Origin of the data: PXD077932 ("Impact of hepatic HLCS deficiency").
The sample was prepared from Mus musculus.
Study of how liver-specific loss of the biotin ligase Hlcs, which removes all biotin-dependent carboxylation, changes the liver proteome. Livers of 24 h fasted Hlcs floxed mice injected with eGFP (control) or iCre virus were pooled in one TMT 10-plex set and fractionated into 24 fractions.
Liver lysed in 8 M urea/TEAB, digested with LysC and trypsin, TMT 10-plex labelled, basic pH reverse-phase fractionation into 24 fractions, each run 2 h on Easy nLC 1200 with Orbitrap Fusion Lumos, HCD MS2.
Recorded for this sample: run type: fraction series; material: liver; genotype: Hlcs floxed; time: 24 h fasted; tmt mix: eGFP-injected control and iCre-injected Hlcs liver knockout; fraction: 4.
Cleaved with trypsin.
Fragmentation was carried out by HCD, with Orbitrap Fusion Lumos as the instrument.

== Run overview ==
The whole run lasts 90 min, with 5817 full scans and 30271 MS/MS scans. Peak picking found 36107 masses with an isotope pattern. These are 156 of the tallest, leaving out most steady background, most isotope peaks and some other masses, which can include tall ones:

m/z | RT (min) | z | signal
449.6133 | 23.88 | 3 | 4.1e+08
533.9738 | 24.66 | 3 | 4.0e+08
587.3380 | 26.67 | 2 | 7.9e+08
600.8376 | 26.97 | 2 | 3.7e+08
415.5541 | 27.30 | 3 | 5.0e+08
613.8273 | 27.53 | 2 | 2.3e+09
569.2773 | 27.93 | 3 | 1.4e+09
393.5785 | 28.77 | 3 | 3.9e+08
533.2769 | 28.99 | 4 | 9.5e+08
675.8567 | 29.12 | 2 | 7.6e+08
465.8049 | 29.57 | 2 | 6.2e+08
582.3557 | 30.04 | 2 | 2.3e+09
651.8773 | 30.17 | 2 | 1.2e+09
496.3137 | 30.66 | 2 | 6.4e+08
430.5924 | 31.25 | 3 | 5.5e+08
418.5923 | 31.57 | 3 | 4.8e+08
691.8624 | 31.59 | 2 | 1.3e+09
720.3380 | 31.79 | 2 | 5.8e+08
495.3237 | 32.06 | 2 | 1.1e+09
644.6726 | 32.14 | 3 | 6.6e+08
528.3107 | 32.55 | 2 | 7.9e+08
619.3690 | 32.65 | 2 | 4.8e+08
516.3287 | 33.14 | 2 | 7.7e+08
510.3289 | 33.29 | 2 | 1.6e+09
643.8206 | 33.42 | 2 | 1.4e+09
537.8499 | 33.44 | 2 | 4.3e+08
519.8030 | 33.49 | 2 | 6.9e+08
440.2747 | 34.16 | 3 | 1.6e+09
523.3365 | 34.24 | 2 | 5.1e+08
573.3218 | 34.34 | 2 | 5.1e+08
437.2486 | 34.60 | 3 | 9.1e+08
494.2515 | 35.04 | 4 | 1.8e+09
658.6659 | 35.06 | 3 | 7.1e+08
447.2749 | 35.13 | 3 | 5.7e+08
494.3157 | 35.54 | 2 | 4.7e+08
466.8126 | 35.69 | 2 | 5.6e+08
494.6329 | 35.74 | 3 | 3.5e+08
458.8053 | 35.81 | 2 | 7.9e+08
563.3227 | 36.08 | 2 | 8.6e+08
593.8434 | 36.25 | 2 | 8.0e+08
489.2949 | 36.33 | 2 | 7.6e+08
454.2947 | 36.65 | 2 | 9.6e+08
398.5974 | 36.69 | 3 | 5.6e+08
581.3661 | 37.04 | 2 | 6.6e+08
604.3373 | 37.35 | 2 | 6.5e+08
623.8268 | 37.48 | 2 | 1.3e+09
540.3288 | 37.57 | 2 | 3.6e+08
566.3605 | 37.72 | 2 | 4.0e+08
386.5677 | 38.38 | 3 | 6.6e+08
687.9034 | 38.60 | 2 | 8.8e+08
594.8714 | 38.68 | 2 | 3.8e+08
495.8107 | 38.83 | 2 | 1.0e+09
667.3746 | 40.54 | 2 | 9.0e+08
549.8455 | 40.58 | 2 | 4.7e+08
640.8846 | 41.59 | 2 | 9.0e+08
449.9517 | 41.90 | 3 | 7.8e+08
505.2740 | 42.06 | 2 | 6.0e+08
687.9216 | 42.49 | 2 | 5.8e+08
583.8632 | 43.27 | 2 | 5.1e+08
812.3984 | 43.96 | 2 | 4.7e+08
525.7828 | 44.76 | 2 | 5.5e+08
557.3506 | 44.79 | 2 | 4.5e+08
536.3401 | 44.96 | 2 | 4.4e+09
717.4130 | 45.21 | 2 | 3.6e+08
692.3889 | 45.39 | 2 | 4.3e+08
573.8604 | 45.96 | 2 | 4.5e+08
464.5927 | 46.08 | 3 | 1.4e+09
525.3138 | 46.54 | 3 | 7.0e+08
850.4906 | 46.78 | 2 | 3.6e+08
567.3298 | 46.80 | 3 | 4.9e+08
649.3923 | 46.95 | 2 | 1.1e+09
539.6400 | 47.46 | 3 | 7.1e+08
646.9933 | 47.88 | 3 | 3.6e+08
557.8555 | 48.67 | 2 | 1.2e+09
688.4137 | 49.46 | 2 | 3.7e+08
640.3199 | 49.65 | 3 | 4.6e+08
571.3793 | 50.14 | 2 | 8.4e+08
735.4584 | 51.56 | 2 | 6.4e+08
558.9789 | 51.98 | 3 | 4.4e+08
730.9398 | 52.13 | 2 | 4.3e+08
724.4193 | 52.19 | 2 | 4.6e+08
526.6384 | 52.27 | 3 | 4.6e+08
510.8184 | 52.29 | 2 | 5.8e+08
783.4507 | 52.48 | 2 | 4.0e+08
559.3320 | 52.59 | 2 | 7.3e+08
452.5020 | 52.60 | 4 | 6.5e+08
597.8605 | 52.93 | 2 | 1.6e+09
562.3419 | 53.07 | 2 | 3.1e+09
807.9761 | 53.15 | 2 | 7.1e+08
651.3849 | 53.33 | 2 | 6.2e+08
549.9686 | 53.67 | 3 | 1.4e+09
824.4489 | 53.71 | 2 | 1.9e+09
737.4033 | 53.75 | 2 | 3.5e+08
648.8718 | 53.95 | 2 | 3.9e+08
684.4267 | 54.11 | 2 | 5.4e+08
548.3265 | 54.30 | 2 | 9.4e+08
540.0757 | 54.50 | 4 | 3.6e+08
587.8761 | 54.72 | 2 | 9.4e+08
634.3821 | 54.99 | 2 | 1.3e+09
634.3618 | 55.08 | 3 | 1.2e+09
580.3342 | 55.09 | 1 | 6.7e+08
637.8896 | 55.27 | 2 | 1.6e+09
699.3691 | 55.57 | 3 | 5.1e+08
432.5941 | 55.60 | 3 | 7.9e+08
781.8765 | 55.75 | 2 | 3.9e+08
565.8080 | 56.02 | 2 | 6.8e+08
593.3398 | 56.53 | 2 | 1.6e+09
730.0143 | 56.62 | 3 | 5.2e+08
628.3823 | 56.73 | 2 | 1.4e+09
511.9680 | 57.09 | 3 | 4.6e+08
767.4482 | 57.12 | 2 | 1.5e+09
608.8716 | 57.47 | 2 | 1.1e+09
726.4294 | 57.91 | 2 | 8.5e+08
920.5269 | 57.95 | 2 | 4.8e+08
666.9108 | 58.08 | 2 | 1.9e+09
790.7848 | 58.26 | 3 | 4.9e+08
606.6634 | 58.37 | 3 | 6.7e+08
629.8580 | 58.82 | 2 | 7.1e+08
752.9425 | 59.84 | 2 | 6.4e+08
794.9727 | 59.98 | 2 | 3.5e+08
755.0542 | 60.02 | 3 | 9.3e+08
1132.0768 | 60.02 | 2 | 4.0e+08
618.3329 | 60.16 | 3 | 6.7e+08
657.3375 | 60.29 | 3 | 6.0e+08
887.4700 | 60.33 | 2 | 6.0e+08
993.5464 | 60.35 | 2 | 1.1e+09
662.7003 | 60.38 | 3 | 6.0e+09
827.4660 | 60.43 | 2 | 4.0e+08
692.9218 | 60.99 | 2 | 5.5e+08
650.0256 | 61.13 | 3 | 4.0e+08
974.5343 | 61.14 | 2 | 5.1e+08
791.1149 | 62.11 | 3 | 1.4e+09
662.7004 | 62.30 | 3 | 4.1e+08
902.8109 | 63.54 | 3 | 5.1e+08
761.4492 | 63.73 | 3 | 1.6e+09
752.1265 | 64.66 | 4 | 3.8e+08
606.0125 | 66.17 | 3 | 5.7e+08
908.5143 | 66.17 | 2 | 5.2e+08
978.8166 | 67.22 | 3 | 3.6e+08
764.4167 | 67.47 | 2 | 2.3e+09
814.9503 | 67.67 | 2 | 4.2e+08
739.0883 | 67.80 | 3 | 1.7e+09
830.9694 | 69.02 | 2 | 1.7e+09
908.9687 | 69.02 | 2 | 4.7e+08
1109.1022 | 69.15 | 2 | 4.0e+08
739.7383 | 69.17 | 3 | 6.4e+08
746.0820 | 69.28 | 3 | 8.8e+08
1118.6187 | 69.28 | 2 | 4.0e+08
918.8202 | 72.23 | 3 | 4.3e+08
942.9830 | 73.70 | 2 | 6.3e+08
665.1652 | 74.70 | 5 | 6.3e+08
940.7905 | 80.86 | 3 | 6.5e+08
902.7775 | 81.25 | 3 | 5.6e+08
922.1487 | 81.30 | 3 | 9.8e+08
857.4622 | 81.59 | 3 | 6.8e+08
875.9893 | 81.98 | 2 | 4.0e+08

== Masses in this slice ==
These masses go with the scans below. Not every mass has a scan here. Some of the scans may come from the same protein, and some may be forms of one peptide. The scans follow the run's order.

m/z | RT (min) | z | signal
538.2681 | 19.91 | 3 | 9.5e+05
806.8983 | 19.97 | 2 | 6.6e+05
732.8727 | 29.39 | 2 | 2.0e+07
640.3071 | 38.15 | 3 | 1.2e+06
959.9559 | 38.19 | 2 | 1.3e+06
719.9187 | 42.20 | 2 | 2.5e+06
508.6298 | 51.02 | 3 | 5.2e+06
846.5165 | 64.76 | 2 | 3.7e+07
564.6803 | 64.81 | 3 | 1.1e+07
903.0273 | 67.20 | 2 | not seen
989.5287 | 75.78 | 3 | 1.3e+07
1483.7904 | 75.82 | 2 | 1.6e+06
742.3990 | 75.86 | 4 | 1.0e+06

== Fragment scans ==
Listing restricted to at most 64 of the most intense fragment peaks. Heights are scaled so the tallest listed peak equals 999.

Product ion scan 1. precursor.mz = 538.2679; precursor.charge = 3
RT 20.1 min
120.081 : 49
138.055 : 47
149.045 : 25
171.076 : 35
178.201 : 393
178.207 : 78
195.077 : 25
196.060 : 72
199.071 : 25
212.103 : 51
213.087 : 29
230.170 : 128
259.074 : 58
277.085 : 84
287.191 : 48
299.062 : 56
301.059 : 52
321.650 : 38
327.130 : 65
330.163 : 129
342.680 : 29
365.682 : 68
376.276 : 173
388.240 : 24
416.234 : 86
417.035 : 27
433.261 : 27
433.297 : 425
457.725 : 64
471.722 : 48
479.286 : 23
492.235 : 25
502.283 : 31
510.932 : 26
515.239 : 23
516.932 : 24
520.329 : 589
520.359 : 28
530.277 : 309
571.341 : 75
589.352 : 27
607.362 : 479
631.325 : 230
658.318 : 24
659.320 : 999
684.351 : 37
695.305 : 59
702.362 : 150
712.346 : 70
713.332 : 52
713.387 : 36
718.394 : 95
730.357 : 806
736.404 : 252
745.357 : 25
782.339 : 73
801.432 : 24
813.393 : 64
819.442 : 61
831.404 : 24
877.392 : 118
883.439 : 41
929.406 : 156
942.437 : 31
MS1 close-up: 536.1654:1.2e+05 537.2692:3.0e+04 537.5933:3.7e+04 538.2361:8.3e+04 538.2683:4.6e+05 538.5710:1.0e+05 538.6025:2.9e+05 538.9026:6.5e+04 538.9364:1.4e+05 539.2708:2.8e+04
Ions assigned:
m/z 376.276: y1
m/z 433.297: y2
m/z 520.329: y3
m/z 607.362: y4
m/z 736.404: y5
m/z 883.439: y6
m/z 287.191: b1
m/z 416.234: b2
m/z 530.277: b3
m/z 659.320: b4
m/z 730.357: b5
m/z 877.392: b6
m/z 589.352: y4-H2O
m/z 718.394: y5-H2O
m/z 819.442: y6-CH4SO
m/z 712.346: b5-H2O
m/z 713.332: b5-NH3
m/z 813.393: b6-CH4SO
m/z 942.437: b7-CH4SO
m/z 388.240: a2
m/z 502.283: a3
m/z 631.325: a4
m/z 702.362: a5
m/z 516.932: precursor-CH4SO+++
m/z 259.074: int M[Oxidation]E-H2O
m/z 277.085: int M[Oxidation]E
m/z 230.170: whole tag
ID: [TMT6plex]-GENEAM[Oxidation]ESSGK[TMT6plex] - 99%
Source protein: CCR4-NOT transcription complex subunit 10 (Cnot10, Q8BH15)

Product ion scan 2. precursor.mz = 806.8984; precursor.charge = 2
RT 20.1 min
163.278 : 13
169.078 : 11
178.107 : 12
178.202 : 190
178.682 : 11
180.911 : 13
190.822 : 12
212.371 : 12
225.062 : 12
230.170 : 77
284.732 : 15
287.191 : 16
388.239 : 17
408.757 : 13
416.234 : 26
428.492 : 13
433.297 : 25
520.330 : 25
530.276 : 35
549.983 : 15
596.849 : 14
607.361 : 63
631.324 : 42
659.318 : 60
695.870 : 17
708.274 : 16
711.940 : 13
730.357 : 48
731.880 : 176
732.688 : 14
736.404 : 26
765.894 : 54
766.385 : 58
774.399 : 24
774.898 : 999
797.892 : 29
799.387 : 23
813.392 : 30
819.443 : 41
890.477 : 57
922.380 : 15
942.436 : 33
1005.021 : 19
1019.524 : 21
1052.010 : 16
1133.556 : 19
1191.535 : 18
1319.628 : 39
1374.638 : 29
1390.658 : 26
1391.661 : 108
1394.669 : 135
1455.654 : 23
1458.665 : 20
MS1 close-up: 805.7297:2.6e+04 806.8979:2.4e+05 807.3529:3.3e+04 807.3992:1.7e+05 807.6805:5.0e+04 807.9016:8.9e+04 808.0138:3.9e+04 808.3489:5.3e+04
The same neutral mass as scan 1, in a different charge state and at about the same time. Recurring here: scan 1's b2, b3, b4, b5, y2, y3, y4 and y5.
Ions assigned:
m/z 433.297: y2
m/z 520.330: y3
m/z 607.361: y4
m/z 736.404: y5
m/z 287.191: b1
m/z 416.234: b2
m/z 530.276: b3
m/z 659.318: b4
m/z 730.357: b5
m/z 819.443: y6-CH4SO
m/z 890.477: y7-CH4SO
m/z 1019.524: y8-CH4SO
m/z 1133.556: y9-CH4SO
m/z 813.392: b6-CH4SO
m/z 942.436: b7-CH4SO
m/z 388.239: a2
m/z 631.324: a4
m/z 774.898: precursor-CH4SO++
m/z 797.892: precursor-H2O++
m/z 230.170: whole tag
ID: [TMT6plex]-GENEAM[Oxidation]ESSGK[TMT6plex] - 90%
Source protein: CCR4-NOT transcription complex subunit 10 (Cnot10, Q8BH15)

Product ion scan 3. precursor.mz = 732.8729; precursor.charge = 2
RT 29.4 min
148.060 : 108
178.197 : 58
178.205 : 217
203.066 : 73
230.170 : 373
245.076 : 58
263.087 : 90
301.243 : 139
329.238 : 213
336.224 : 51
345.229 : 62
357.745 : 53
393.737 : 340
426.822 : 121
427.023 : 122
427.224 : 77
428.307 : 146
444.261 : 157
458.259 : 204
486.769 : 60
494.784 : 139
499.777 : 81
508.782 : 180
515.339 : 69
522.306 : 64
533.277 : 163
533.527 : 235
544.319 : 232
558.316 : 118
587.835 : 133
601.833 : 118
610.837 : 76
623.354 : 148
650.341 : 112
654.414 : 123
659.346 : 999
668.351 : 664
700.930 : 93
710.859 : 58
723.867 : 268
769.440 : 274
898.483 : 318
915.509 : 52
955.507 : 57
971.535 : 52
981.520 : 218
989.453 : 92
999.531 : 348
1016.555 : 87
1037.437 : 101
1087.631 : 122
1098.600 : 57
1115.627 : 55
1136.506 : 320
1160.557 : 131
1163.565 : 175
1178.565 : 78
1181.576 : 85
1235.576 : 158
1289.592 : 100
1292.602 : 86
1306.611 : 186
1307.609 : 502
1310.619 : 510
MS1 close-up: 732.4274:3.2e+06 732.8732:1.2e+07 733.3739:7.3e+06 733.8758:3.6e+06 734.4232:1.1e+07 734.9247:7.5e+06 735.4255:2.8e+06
Ions assigned:
m/z 148.060: y1
m/z 263.087: y2
m/z 1037.437: y9
m/z 1136.506: y10
m/z 329.238: b1
m/z 428.307: b2
m/z 515.339: b3
m/z 393.737: b5++
m/z 915.509: b6
m/z 458.259: b6++
m/z 1016.555: b7
m/z 508.782: b7++
m/z 1115.627: b8
m/z 558.316: b8++
m/z 601.833: b9++
m/z 659.346: b10++
m/z 245.076: y2-H2O
m/z 654.414: b4-NH3
m/z 769.440: b5-NH3
m/z 898.483: b6-NH3
m/z 999.531: b7-NH3
m/z 499.777: b7-H2O++
m/z 1098.600: b8-NH3
m/z 650.341: b10-H2O++
m/z 301.243: a1
m/z 1087.631: a8
m/z 723.867: precursor-H2O++
m/z 203.066: int SD
m/z 230.170: whole tag
ID: [TMT6plex]-VVSRDETVSDE - 99%
Source protein: Cytochrome P450 3A13 (Cyp3a13, Q64464)

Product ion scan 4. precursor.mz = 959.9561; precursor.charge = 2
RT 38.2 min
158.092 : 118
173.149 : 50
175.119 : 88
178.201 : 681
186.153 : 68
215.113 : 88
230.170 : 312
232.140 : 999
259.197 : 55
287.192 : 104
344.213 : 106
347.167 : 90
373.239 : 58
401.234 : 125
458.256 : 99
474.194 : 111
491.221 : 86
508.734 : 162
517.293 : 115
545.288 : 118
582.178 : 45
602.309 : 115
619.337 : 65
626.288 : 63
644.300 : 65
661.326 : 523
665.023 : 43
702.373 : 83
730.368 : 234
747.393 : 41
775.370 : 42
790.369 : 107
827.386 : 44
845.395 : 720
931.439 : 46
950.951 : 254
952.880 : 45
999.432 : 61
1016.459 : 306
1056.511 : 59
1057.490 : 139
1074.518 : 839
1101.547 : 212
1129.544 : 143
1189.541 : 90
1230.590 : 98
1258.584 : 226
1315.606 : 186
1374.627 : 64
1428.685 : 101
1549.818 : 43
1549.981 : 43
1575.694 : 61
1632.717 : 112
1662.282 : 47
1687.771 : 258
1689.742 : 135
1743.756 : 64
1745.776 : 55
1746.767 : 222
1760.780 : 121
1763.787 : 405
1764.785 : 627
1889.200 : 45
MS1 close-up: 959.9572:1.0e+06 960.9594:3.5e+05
Ions assigned:
m/z 175.119: y1
m/z 232.140: y2
m/z 347.167: y3
m/z 491.221: y5
m/z 661.326: y7
m/z 790.369: y8
m/z 1074.518: y11
m/z 1189.541: y12
m/z 1374.627: y14
m/z 1575.694: y17
m/z 1632.717: y18
m/z 287.192: b1
m/z 344.213: b2
m/z 401.234: b3
m/z 458.256: b4
m/z 545.288: b5
m/z 602.309: b6
m/z 730.368: b7
m/z 845.395: b8
m/z 1016.459: b10
m/z 1129.544: b11
m/z 1258.584: b12
m/z 1315.606: b13
m/z 1428.685: b14
m/z 1687.771: b17
m/z 158.092: y1-NH3
m/z 215.113: y2-NH3
m/z 474.194: y5-NH3
m/z 644.300: y7-NH3
m/z 1056.511: y11-H2O
m/z 1057.490: y11-NH3
m/z 827.386: b8-H2O
m/z 999.432: b10-NH3
m/z 259.197: a1
m/z 373.239: a3
m/z 517.293: a5
m/z 702.373: a7
m/z 1101.547: a11
m/z 1230.590: a12
m/z 950.951: precursor-H2O++
m/z 230.170: whole tag
ID: [TMT6plex]-GGGGSGQDNGLEGLGSDGR - 99%
Source protein: U1 small nuclear ribonucleoprotein 70 kDa (Snrnp70, Q62376)

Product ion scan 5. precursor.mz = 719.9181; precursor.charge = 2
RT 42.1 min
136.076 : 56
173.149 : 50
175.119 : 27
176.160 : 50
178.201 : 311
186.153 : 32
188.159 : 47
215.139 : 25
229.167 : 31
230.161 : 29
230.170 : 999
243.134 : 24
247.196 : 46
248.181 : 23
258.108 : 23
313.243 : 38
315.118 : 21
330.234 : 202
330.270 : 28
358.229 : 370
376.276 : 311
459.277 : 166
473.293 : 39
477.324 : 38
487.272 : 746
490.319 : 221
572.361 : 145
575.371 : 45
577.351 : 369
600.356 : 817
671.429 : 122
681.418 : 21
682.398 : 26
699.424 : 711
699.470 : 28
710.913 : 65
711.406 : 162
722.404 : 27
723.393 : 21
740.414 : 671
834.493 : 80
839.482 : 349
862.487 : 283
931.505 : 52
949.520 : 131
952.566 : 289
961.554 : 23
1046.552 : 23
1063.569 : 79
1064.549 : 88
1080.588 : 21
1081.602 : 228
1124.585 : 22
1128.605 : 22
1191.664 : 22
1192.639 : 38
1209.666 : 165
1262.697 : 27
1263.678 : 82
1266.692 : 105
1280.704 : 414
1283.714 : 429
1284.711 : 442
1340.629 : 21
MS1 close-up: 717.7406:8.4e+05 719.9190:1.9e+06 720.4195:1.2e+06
Ions assigned:
m/z 376.276: y1
m/z 490.319: y2
m/z 577.351: y3
m/z 740.414: y4
m/z 839.482: y5
m/z 952.566: y6
m/z 1081.602: y7
m/z 358.229: b1
m/z 487.272: b2
m/z 600.356: b3
m/z 699.424: b4
m/z 862.487: b5
m/z 949.520: b6
m/z 1063.569: b7
m/z 473.293: y2-NH3
m/z 722.404: y4-H2O
m/z 723.393: y4-NH3
m/z 681.418: b4-H2O
m/z 682.398: b4-NH3
m/z 931.505: b6-H2O
m/z 330.234: a1
m/z 459.277: a2
m/z 572.361: a3
m/z 671.429: a4
m/z 834.493: a5
m/z 710.913: precursor-H2O++
m/z 711.406: precursor-NH3++
m/z 215.139: int EL-CO
m/z 243.134: int EL
m/z 136.076: imm Y
m/z 230.170: whole tag
ID: [TMT6plex]-QELVYSNK[TMT6plex] - 99%
Source protein: Optineurin (Optn, Q8K3K8)

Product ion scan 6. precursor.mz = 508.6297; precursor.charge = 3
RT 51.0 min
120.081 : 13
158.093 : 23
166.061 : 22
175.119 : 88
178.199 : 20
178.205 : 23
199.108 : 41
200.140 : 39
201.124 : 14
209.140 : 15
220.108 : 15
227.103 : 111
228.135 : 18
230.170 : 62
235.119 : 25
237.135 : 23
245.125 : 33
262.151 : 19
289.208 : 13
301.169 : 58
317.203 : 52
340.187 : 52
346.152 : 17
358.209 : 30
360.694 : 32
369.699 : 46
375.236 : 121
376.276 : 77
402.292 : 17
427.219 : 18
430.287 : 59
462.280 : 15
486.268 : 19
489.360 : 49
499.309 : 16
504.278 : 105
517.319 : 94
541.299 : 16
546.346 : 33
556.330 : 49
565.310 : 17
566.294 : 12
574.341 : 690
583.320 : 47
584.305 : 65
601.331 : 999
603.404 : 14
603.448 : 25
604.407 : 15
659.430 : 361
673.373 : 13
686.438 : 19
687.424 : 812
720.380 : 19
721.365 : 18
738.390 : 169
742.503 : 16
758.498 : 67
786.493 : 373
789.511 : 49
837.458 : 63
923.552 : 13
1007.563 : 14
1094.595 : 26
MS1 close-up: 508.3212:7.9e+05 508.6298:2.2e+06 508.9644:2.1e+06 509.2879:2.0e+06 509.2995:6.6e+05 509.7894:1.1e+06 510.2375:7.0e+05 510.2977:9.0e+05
Ions assigned:
m/z 175.119: y1
m/z 262.151: y2
m/z 375.236: y3
m/z 504.278: y4
m/z 601.331: y5
m/z 301.169: y5++
m/z 738.390: y6
m/z 369.699: y6++
m/z 837.458: y7
m/z 1007.563: y9
m/z 1094.595: y10
m/z 317.203: b1
m/z 430.287: b2
m/z 517.319: b3
m/z 574.341: b4
m/z 687.424: b5
m/z 786.493: b6
m/z 923.552: b7
m/z 462.280: b7++
m/z 158.093: y1-NH3
m/z 245.125: y2-NH3
m/z 358.209: y3-NH3
m/z 486.268: y4-H2O
m/z 583.320: y5-H2O
m/z 584.305: y5-NH3
m/z 720.380: y6-H2O
m/z 721.365: y6-NH3
m/z 360.694: y6-H2O++
m/z 499.309: b3-H2O
m/z 556.330: b4-H2O
m/z 289.208: a1
m/z 402.292: a2
m/z 546.346: a4
m/z 659.430: a5
m/z 758.498: a6
m/z 199.108: int PE-CO
m/z 201.124: int LS
m/z 209.140: int VH-CO
m/z 227.103: int PE
m/z 235.119: int HP
m/z 237.135: int VH
m/z 340.187: int PEL
m/z 427.219: int PELS
m/z 230.170: whole tag
ID: [TMT6plex]-SLSGIVHPELSR - 99%
Source protein: Very long-chain specific acyl-CoA dehydrogenase, mitochondrial (Acadvl, P50544)

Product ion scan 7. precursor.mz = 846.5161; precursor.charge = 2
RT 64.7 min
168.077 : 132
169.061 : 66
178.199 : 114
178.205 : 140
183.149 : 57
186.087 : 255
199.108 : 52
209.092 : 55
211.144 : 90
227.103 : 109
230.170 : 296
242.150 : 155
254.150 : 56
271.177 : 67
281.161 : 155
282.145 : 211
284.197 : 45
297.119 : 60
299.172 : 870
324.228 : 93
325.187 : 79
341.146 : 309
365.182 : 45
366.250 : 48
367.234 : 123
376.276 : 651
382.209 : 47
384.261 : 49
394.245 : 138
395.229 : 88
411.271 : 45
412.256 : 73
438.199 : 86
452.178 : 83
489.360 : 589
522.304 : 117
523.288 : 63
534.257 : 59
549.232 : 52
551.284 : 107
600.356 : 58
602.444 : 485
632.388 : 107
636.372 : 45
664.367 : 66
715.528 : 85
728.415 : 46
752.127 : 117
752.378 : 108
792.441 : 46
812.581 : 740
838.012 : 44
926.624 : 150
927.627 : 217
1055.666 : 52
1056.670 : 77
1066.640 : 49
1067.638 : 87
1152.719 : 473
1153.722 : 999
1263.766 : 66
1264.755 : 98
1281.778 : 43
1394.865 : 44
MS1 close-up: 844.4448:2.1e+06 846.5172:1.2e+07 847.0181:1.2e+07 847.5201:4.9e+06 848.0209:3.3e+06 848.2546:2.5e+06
Ions assigned:
m/z 376.276: y1
m/z 489.360: y2
m/z 602.444: y3
m/z 715.528: y4
m/z 812.581: y5
m/z 926.624: y6
m/z 1055.666: y7
m/z 1152.719: y8
m/z 186.087: b2
m/z 299.172: b3
m/z 412.256: b4
m/z 168.077: b2-H2O
m/z 169.061: b2-NH3
m/z 281.161: b3-H2O
m/z 282.145: b3-NH3
m/z 394.245: b4-H2O
m/z 395.229: b4-NH3
m/z 522.304: b5-H2O
m/z 523.288: b5-NH3
m/z 271.177: a3
m/z 384.261: a4
m/z 183.149: int PL-CO
m/z 199.108: int PE-CO
m/z 209.092: int PE-H2O
m/z 211.144: int PL
m/z 227.103: int PE
m/z 242.150: int LQ
m/z 284.197: int GLL
m/z 324.228: int PLL
m/z 325.187: int NPL
m/z 341.146: int PEN
m/z 438.199: int PENP
m/z 551.284: int PENPL
m/z 664.367: int PENPLL
m/z 230.170: whole tag
ID: QGLLQPENPLLLK[TMT6plex] - 99%
Source protein: Cytochrome P450 3A13 (Cyp3a13, Q64464)

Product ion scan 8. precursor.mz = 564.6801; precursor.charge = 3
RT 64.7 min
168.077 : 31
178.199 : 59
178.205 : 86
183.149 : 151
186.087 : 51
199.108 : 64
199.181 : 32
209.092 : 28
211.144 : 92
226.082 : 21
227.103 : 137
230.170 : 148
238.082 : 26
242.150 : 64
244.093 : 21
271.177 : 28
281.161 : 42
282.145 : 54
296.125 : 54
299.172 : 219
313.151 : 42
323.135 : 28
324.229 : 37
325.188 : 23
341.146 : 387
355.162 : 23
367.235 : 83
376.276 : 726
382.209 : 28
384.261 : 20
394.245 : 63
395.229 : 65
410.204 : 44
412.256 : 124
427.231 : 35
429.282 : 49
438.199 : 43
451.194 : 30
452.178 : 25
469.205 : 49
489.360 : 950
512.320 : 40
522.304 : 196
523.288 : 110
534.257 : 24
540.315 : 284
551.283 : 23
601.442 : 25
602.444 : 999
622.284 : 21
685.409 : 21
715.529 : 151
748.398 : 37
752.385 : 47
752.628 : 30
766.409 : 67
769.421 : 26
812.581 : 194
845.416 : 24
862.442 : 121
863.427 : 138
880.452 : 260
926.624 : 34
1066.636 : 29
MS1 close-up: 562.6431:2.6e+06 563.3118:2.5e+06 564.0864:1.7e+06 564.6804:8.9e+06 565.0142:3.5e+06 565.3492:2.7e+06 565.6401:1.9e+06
The same neutral mass as scan 7, in a different charge state and at about the same time. The peaks in common include that scan's b3, b4, y1, y2, y3, y4, y5 and y6.
Ions assigned:
m/z 376.276: y1
m/z 489.360: y2
m/z 602.444: y3
m/z 715.529: y4
m/z 812.581: y5
m/z 926.624: y6
m/z 186.087: b2
m/z 299.172: b3
m/z 412.256: b4
m/z 540.315: b5
m/z 766.409: b7
m/z 880.452: b8
m/z 168.077: b2-H2O
m/z 281.161: b3-H2O
m/z 282.145: b3-NH3
m/z 394.245: b4-H2O
m/z 395.229: b4-NH3
m/z 522.304: b5-H2O
m/z 523.288: b5-NH3
m/z 748.398: b7-H2O
m/z 862.442: b8-H2O
m/z 863.427: b8-NH3
m/z 271.177: a3
m/z 384.261: a4
m/z 512.320: a5
m/z 183.149: int PL-CO
m/z 199.108: int PE-CO
m/z 209.092: int PE-H2O
m/z 211.144: int PL
m/z 226.082: int EN-H2O
m/z 227.103: int PE
m/z 242.150: int LQ
m/z 244.093: int EN
m/z 323.135: int PEN-H2O
m/z 324.229: int PLL
m/z 325.188: int NPL
m/z 341.146: int PEN
m/z 355.162: int QPE
m/z 438.199: int PENP
m/z 469.205: int QPEN
m/z 551.283: int PENPL
m/z 230.170: whole tag
ID: QGLLQPENPLLLK[TMT6plex] - 99%
Source protein: Cytochrome P450 3A13 (Cyp3a13, Q64464)

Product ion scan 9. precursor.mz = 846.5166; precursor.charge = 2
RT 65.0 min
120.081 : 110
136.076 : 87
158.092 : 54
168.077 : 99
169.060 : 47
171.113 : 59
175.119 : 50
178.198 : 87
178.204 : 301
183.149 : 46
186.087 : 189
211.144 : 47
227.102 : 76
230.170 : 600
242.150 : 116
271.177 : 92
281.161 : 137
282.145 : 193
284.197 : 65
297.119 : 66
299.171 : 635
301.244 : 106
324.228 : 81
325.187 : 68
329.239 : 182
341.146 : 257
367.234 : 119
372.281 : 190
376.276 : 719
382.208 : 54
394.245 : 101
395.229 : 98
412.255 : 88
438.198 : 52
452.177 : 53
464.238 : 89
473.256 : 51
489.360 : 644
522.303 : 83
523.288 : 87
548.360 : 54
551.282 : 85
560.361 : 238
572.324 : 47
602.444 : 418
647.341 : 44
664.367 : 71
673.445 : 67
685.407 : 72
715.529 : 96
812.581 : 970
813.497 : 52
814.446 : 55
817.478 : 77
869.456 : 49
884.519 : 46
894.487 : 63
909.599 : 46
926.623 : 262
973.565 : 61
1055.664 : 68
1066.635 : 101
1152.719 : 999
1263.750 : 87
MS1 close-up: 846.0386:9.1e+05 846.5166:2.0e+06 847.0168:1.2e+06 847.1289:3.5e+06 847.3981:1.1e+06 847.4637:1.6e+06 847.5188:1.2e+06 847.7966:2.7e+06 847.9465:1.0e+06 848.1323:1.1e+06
The same neutral mass as scan 8, in a different charge state and at about the same time. The peaks in common include scan 8's b3, b4, y1, y2, y3, y4, y5 and y6.
Ions assigned:
m/z 376.276: y1
m/z 489.360: y2
m/z 602.444: y3
m/z 715.529: y4
m/z 812.581: y5
m/z 926.623: y6
m/z 1055.664: y7
m/z 1152.719: y8
m/z 186.087: b2
m/z 299.171: b3
m/z 412.255: b4
m/z 909.599: y6-NH3
m/z 1263.750: y9-NH3
m/z 168.077: b2-H2O
m/z 169.060: b2-NH3
m/z 281.161: b3-H2O
m/z 282.145: b3-NH3
m/z 394.245: b4-H2O
m/z 395.229: b4-NH3
m/z 522.303: b5-H2O
m/z 523.288: b5-NH3
m/z 158.092: a2
m/z 271.177: a3
m/z 171.113: int GL
m/z 183.149: int PL-CO
m/z 211.144: int PL
m/z 227.102: int PE
m/z 242.150: int LQ
m/z 284.197: int GLL
m/z 324.228: int PLL
m/z 325.187: int NPL
m/z 341.146: int PEN
m/z 438.198: int PENP
m/z 551.282: int PENPL
m/z 664.367: int PENPLL
m/z 230.170: whole tag
ID: QGLLQPENPLLLK[TMT6plex] - 99%
Source protein: Cytochrome P450 3A13 (Cyp3a13, Q64464)

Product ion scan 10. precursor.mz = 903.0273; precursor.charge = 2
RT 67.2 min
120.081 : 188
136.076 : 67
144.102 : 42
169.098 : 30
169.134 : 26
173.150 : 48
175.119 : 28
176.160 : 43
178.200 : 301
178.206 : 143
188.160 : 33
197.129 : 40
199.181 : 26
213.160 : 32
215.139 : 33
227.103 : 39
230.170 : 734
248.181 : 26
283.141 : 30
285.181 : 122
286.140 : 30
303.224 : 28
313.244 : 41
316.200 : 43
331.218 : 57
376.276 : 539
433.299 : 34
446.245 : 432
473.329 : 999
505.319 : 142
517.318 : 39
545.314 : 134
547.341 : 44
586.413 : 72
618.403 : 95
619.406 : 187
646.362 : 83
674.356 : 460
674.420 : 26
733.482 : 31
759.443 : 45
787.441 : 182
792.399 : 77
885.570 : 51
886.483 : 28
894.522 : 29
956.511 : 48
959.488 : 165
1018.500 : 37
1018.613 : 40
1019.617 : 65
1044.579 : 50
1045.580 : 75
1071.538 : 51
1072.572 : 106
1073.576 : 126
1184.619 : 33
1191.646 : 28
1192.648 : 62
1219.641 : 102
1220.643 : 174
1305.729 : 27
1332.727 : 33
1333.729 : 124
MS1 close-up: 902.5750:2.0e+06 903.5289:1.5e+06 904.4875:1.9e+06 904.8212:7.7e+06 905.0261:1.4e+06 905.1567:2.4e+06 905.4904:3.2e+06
Ions assigned:
m/z 376.276: y1
m/z 473.329: y2
m/z 586.413: y3
m/z 733.482: y4
m/z 1018.613: y7
m/z 331.218: b1
m/z 446.245: b2
m/z 545.314: b3
m/z 674.356: b4
m/z 787.441: b5
m/z 959.488: b7
m/z 1072.572: b8
m/z 1219.641: b9
m/z 1332.727: b10
m/z 303.224: a1
m/z 517.318: a3
m/z 646.362: a4
m/z 759.443: a5
m/z 1044.579: a8
m/z 1191.646: a9
m/z 894.522: precursor-NH3++
m/z 286.140: int IN[Deamidated]G
m/z 120.081: imm F
m/z 230.170: whole tag
m/z 1073.576: b8 iso1
ID: [TMT6plex]-TDVEIN[Deamidated]GLFIPK[TMT6plex] - 95%
Source protein: Cytochrome P450 3A13 (Cyp3a13, Q64464)

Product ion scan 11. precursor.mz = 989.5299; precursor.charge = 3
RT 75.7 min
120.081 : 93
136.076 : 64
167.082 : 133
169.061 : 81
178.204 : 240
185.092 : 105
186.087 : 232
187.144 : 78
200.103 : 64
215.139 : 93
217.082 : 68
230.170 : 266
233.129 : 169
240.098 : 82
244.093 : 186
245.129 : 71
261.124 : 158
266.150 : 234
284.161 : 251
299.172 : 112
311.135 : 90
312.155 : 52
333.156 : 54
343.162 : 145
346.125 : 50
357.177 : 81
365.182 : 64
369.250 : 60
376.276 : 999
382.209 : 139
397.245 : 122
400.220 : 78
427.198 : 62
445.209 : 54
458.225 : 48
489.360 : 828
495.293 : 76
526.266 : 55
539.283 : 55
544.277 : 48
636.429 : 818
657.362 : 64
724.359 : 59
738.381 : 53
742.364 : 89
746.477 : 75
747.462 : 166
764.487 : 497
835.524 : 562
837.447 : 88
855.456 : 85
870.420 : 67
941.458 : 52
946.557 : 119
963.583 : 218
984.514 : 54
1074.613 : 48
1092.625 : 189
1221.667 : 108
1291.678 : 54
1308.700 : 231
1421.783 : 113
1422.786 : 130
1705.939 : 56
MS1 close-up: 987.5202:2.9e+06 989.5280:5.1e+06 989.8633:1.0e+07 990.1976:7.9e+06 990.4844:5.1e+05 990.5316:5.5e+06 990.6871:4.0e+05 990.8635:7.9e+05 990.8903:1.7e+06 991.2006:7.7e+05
Ions assigned:
m/z 376.276: y1
m/z 489.360: y2
m/z 636.429: y3
m/z 764.487: y4
m/z 835.524: y5
m/z 963.583: y6
m/z 1092.625: y7
m/z 1221.667: y8
m/z 1308.700: y9
m/z 1421.783: y10
m/z 186.087: b2
m/z 299.172: b3
m/z 400.220: b4
m/z 855.456: b8
m/z 746.477: y4-H2O
m/z 747.462: y4-NH3
m/z 946.557: y6-NH3
m/z 1074.613: y7-H2O
m/z 1291.678: y9-NH3
m/z 169.061: b2-NH3
m/z 382.209: b4-H2O
m/z 495.293: b5-H2O
m/z 738.381: b7-H2O
m/z 837.447: b8-H2O
m/z 984.514: b9-H2O
m/z 167.082: int PS-H2O
m/z 185.092: int PS
m/z 187.144: int LT-CO
m/z 200.103: int QA
m/z 215.139: int LT
m/z 217.082: int SE
m/z 233.129: int PY-CO
m/z 244.093: int DQ
m/z 245.129: int FP
m/z 261.124: int PY
m/z 266.150: int PSV-H2O
m/z 284.161: int PSV
m/z 343.162: int DQV
m/z 346.125: int SEE
m/z 357.177: int IDQ
m/z 397.245: int PSVL
m/z 445.209: int PYPS
m/z 458.225: int TIDQ
m/z 544.277: int PYPSV
m/z 657.362: int PYPSVL
m/z 120.081: imm F
m/z 136.076: imm Y
m/z 230.170: whole tag
m/z 1422.786: y10 iso1
ID: GQLTIDQVFPYPSVLSEEQAQFLK[TMT6plex] - 99%
Source protein: Very long-chain specific acyl-CoA dehydrogenase, mitochondrial (Acadvl, P50544)

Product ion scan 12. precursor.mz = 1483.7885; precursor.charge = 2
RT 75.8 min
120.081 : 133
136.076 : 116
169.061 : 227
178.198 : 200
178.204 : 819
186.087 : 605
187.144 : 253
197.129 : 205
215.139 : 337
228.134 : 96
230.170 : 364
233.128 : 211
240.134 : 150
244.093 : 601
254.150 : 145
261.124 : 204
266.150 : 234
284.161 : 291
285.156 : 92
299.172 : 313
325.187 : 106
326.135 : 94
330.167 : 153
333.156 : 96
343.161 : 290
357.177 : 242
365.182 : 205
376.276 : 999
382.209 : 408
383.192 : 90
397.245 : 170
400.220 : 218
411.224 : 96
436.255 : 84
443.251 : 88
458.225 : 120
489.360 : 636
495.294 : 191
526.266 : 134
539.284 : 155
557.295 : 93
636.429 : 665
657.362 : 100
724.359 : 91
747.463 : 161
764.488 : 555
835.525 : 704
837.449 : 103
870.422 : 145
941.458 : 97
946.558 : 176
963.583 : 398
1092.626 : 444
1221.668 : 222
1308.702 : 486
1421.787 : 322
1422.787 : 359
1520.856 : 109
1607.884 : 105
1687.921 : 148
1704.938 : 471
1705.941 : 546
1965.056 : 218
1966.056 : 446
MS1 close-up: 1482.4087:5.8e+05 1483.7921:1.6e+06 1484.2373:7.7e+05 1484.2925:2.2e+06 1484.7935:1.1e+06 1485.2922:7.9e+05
The same neutral mass as scan 11, in a different charge state and at about the same time. Recurring here: that scan's y3, y4, y5, y6, y7, y8, y9 and y10.
Ions assigned:
m/z 376.276: y1
m/z 489.360: y2
m/z 636.429: y3
m/z 764.488: y4
m/z 835.525: y5
m/z 963.583: y6
m/z 1092.626: y7
m/z 1221.668: y8
m/z 1308.702: y9
m/z 1421.787: y10
m/z 1520.856: y11
m/z 1607.884: y12
m/z 1704.938: y13
m/z 1965.056: y15
m/z 186.087: b2
m/z 299.172: b3
m/z 400.220: b4
m/z 747.463: y4-NH3
m/z 946.558: y6-NH3
m/z 1687.921: y13-NH3
m/z 169.061: b2-NH3
m/z 382.209: b4-H2O
m/z 383.192: b4-NH3
m/z 495.294: b5-H2O
m/z 837.449: b8-H2O
m/z 187.144: int LT-CO
m/z 197.129: int LT-H2O
m/z 215.139: int LT
m/z 228.134: int QV
m/z 233.128: int PY-CO
m/z 244.093: int DQ
m/z 261.124: int PY
m/z 266.150: int PSV-H2O
m/z 284.161: int PSV
m/z 330.167: int TID
m/z 343.161: int DQV
m/z 357.177: int IDQ
m/z 397.245: int PSVL
m/z 443.251: int LTID
m/z 458.225: int TIDQ
m/z 657.362: int PYPSVL
m/z 120.081: imm F
m/z 136.076: imm Y
m/z 230.170: whole tag
m/z 1422.787: y10 iso1
m/z 1705.941: y13 iso1
m/z 1966.056: y15 iso1
ID: GQLTIDQVFPYPSVLSEEQAQFLK[TMT6plex] - 99%
Source protein: Very long-chain specific acyl-CoA dehydrogenase, mitochondrial (Acadvl, P50544)

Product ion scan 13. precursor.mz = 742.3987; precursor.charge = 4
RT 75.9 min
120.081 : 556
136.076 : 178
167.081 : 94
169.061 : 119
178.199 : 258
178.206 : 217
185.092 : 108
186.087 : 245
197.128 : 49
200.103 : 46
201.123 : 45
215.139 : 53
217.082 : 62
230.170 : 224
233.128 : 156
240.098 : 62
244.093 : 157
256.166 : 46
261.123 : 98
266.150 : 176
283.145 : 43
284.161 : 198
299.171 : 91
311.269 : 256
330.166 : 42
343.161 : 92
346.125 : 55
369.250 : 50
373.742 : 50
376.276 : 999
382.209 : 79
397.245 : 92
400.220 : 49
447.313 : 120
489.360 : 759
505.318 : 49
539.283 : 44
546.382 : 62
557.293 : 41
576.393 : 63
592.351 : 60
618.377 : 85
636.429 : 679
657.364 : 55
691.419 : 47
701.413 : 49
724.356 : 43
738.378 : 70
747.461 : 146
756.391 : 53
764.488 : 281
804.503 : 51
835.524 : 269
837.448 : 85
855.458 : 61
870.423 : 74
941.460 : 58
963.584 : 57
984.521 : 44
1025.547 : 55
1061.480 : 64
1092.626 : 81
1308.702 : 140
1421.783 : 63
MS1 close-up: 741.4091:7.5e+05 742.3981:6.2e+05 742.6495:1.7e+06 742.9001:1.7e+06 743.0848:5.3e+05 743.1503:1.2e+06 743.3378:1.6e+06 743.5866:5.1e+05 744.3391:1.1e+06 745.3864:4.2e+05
Same neutral mass as scan 11, at another charge and at about the same time. The peaks in common include scan 11's y2, y3, y4, y5, y6, y7, y9 and y10.
Ions assigned:
m/z 376.276: y1
m/z 489.360: y2
m/z 636.429: y3
m/z 764.488: y4
m/z 835.524: y5
m/z 963.584: y6
m/z 1092.626: y7
m/z 1308.702: y9
m/z 1421.783: y10
m/z 186.087: b2
m/z 299.171: b3
m/z 400.220: b4
m/z 756.391: b7
m/z 855.458: b8
m/z 747.461: y4-NH3
m/z 169.061: b2-NH3
m/z 382.209: b4-H2O
m/z 738.378: b7-H2O
m/z 837.448: b8-H2O
m/z 984.521: b9-H2O
m/z 167.081: int PS-H2O
m/z 185.092: int PS
m/z 197.128: int LT-H2O
m/z 200.103: int QA
m/z 201.123: int LS
m/z 215.139: int LT
m/z 217.082: int SE
m/z 233.128: int PY-CO
m/z 244.093: int DQ
m/z 261.123: int PY
m/z 266.150: int PSV-H2O
m/z 284.161: int PSV
m/z 330.166: int TID
m/z 343.161: int DQV
m/z 346.125: int SEE
m/z 397.245: int PSVL
m/z 657.364: int PYPSVL
m/z 120.081: imm F
m/z 136.076: imm Y
m/z 230.170: whole tag
ID: GQLTIDQVFPYPSVLSEEQAQFLK[TMT6plex] - 99%
Source protein: Very long-chain specific acyl-CoA dehydrogenase, mitochondrial (Acadvl, P50544)

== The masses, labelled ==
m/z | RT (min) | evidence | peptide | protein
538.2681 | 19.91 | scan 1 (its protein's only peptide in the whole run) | [TMT6plex]-GENEAM[Oxidation]ESSGK[TMT6plex] | Cnot10 (rests on one peptide)
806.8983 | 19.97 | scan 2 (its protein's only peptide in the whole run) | [TMT6plex]-GENEAM[Oxidation]ESSGK[TMT6plex] | Cnot10 (rests on one peptide)
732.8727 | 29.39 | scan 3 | [TMT6plex]-VVSRDETVSDE | Cyp3a13
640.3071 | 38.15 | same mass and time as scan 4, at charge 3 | [TMT6plex]-GGGGSGQDNGLEGLGSDGR | Snrnp70
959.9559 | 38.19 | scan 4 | [TMT6plex]-GGGGSGQDNGLEGLGSDGR | Snrnp70
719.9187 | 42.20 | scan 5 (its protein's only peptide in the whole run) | [TMT6plex]-QELVYSNK[TMT6plex] | Optn (rests on one peptide)
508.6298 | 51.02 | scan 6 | [TMT6plex]-SLSGIVHPELSR | Acadvl
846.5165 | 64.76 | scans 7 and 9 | QGLLQPENPLLLK[TMT6plex] | Cyp3a13
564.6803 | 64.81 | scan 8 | QGLLQPENPLLLK[TMT6plex] | Cyp3a13
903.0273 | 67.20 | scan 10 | [TMT6plex]-TDVEIN[Deamidated]GLFIPK[TMT6plex] | Cyp3a13
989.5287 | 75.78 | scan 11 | GQLTIDQVFPYPSVLSEEQAQFLK[TMT6plex] | Acadvl
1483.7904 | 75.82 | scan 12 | GQLTIDQVFPYPSVLSEEQAQFLK[TMT6plex] | Acadvl
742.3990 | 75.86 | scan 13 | GQLTIDQVFPYPSVLSEEQAQFLK[TMT6plex] | Acadvl

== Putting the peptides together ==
- Scans 3, 7, 8, 9 and 10: 3 peptides of Cytochrome P450 3A13 (Cyp3a13, Q64464). These scans cover residues 379-390 and 480-503 of its 503 residues.
- Scans 6, 11, 12 and 13: 2 peptides of Very long-chain specific acyl-CoA dehydrogenase, mitochondrial (Acadvl, P50544). These scans cover residues 81-104 and 521-532 of its 656 residues.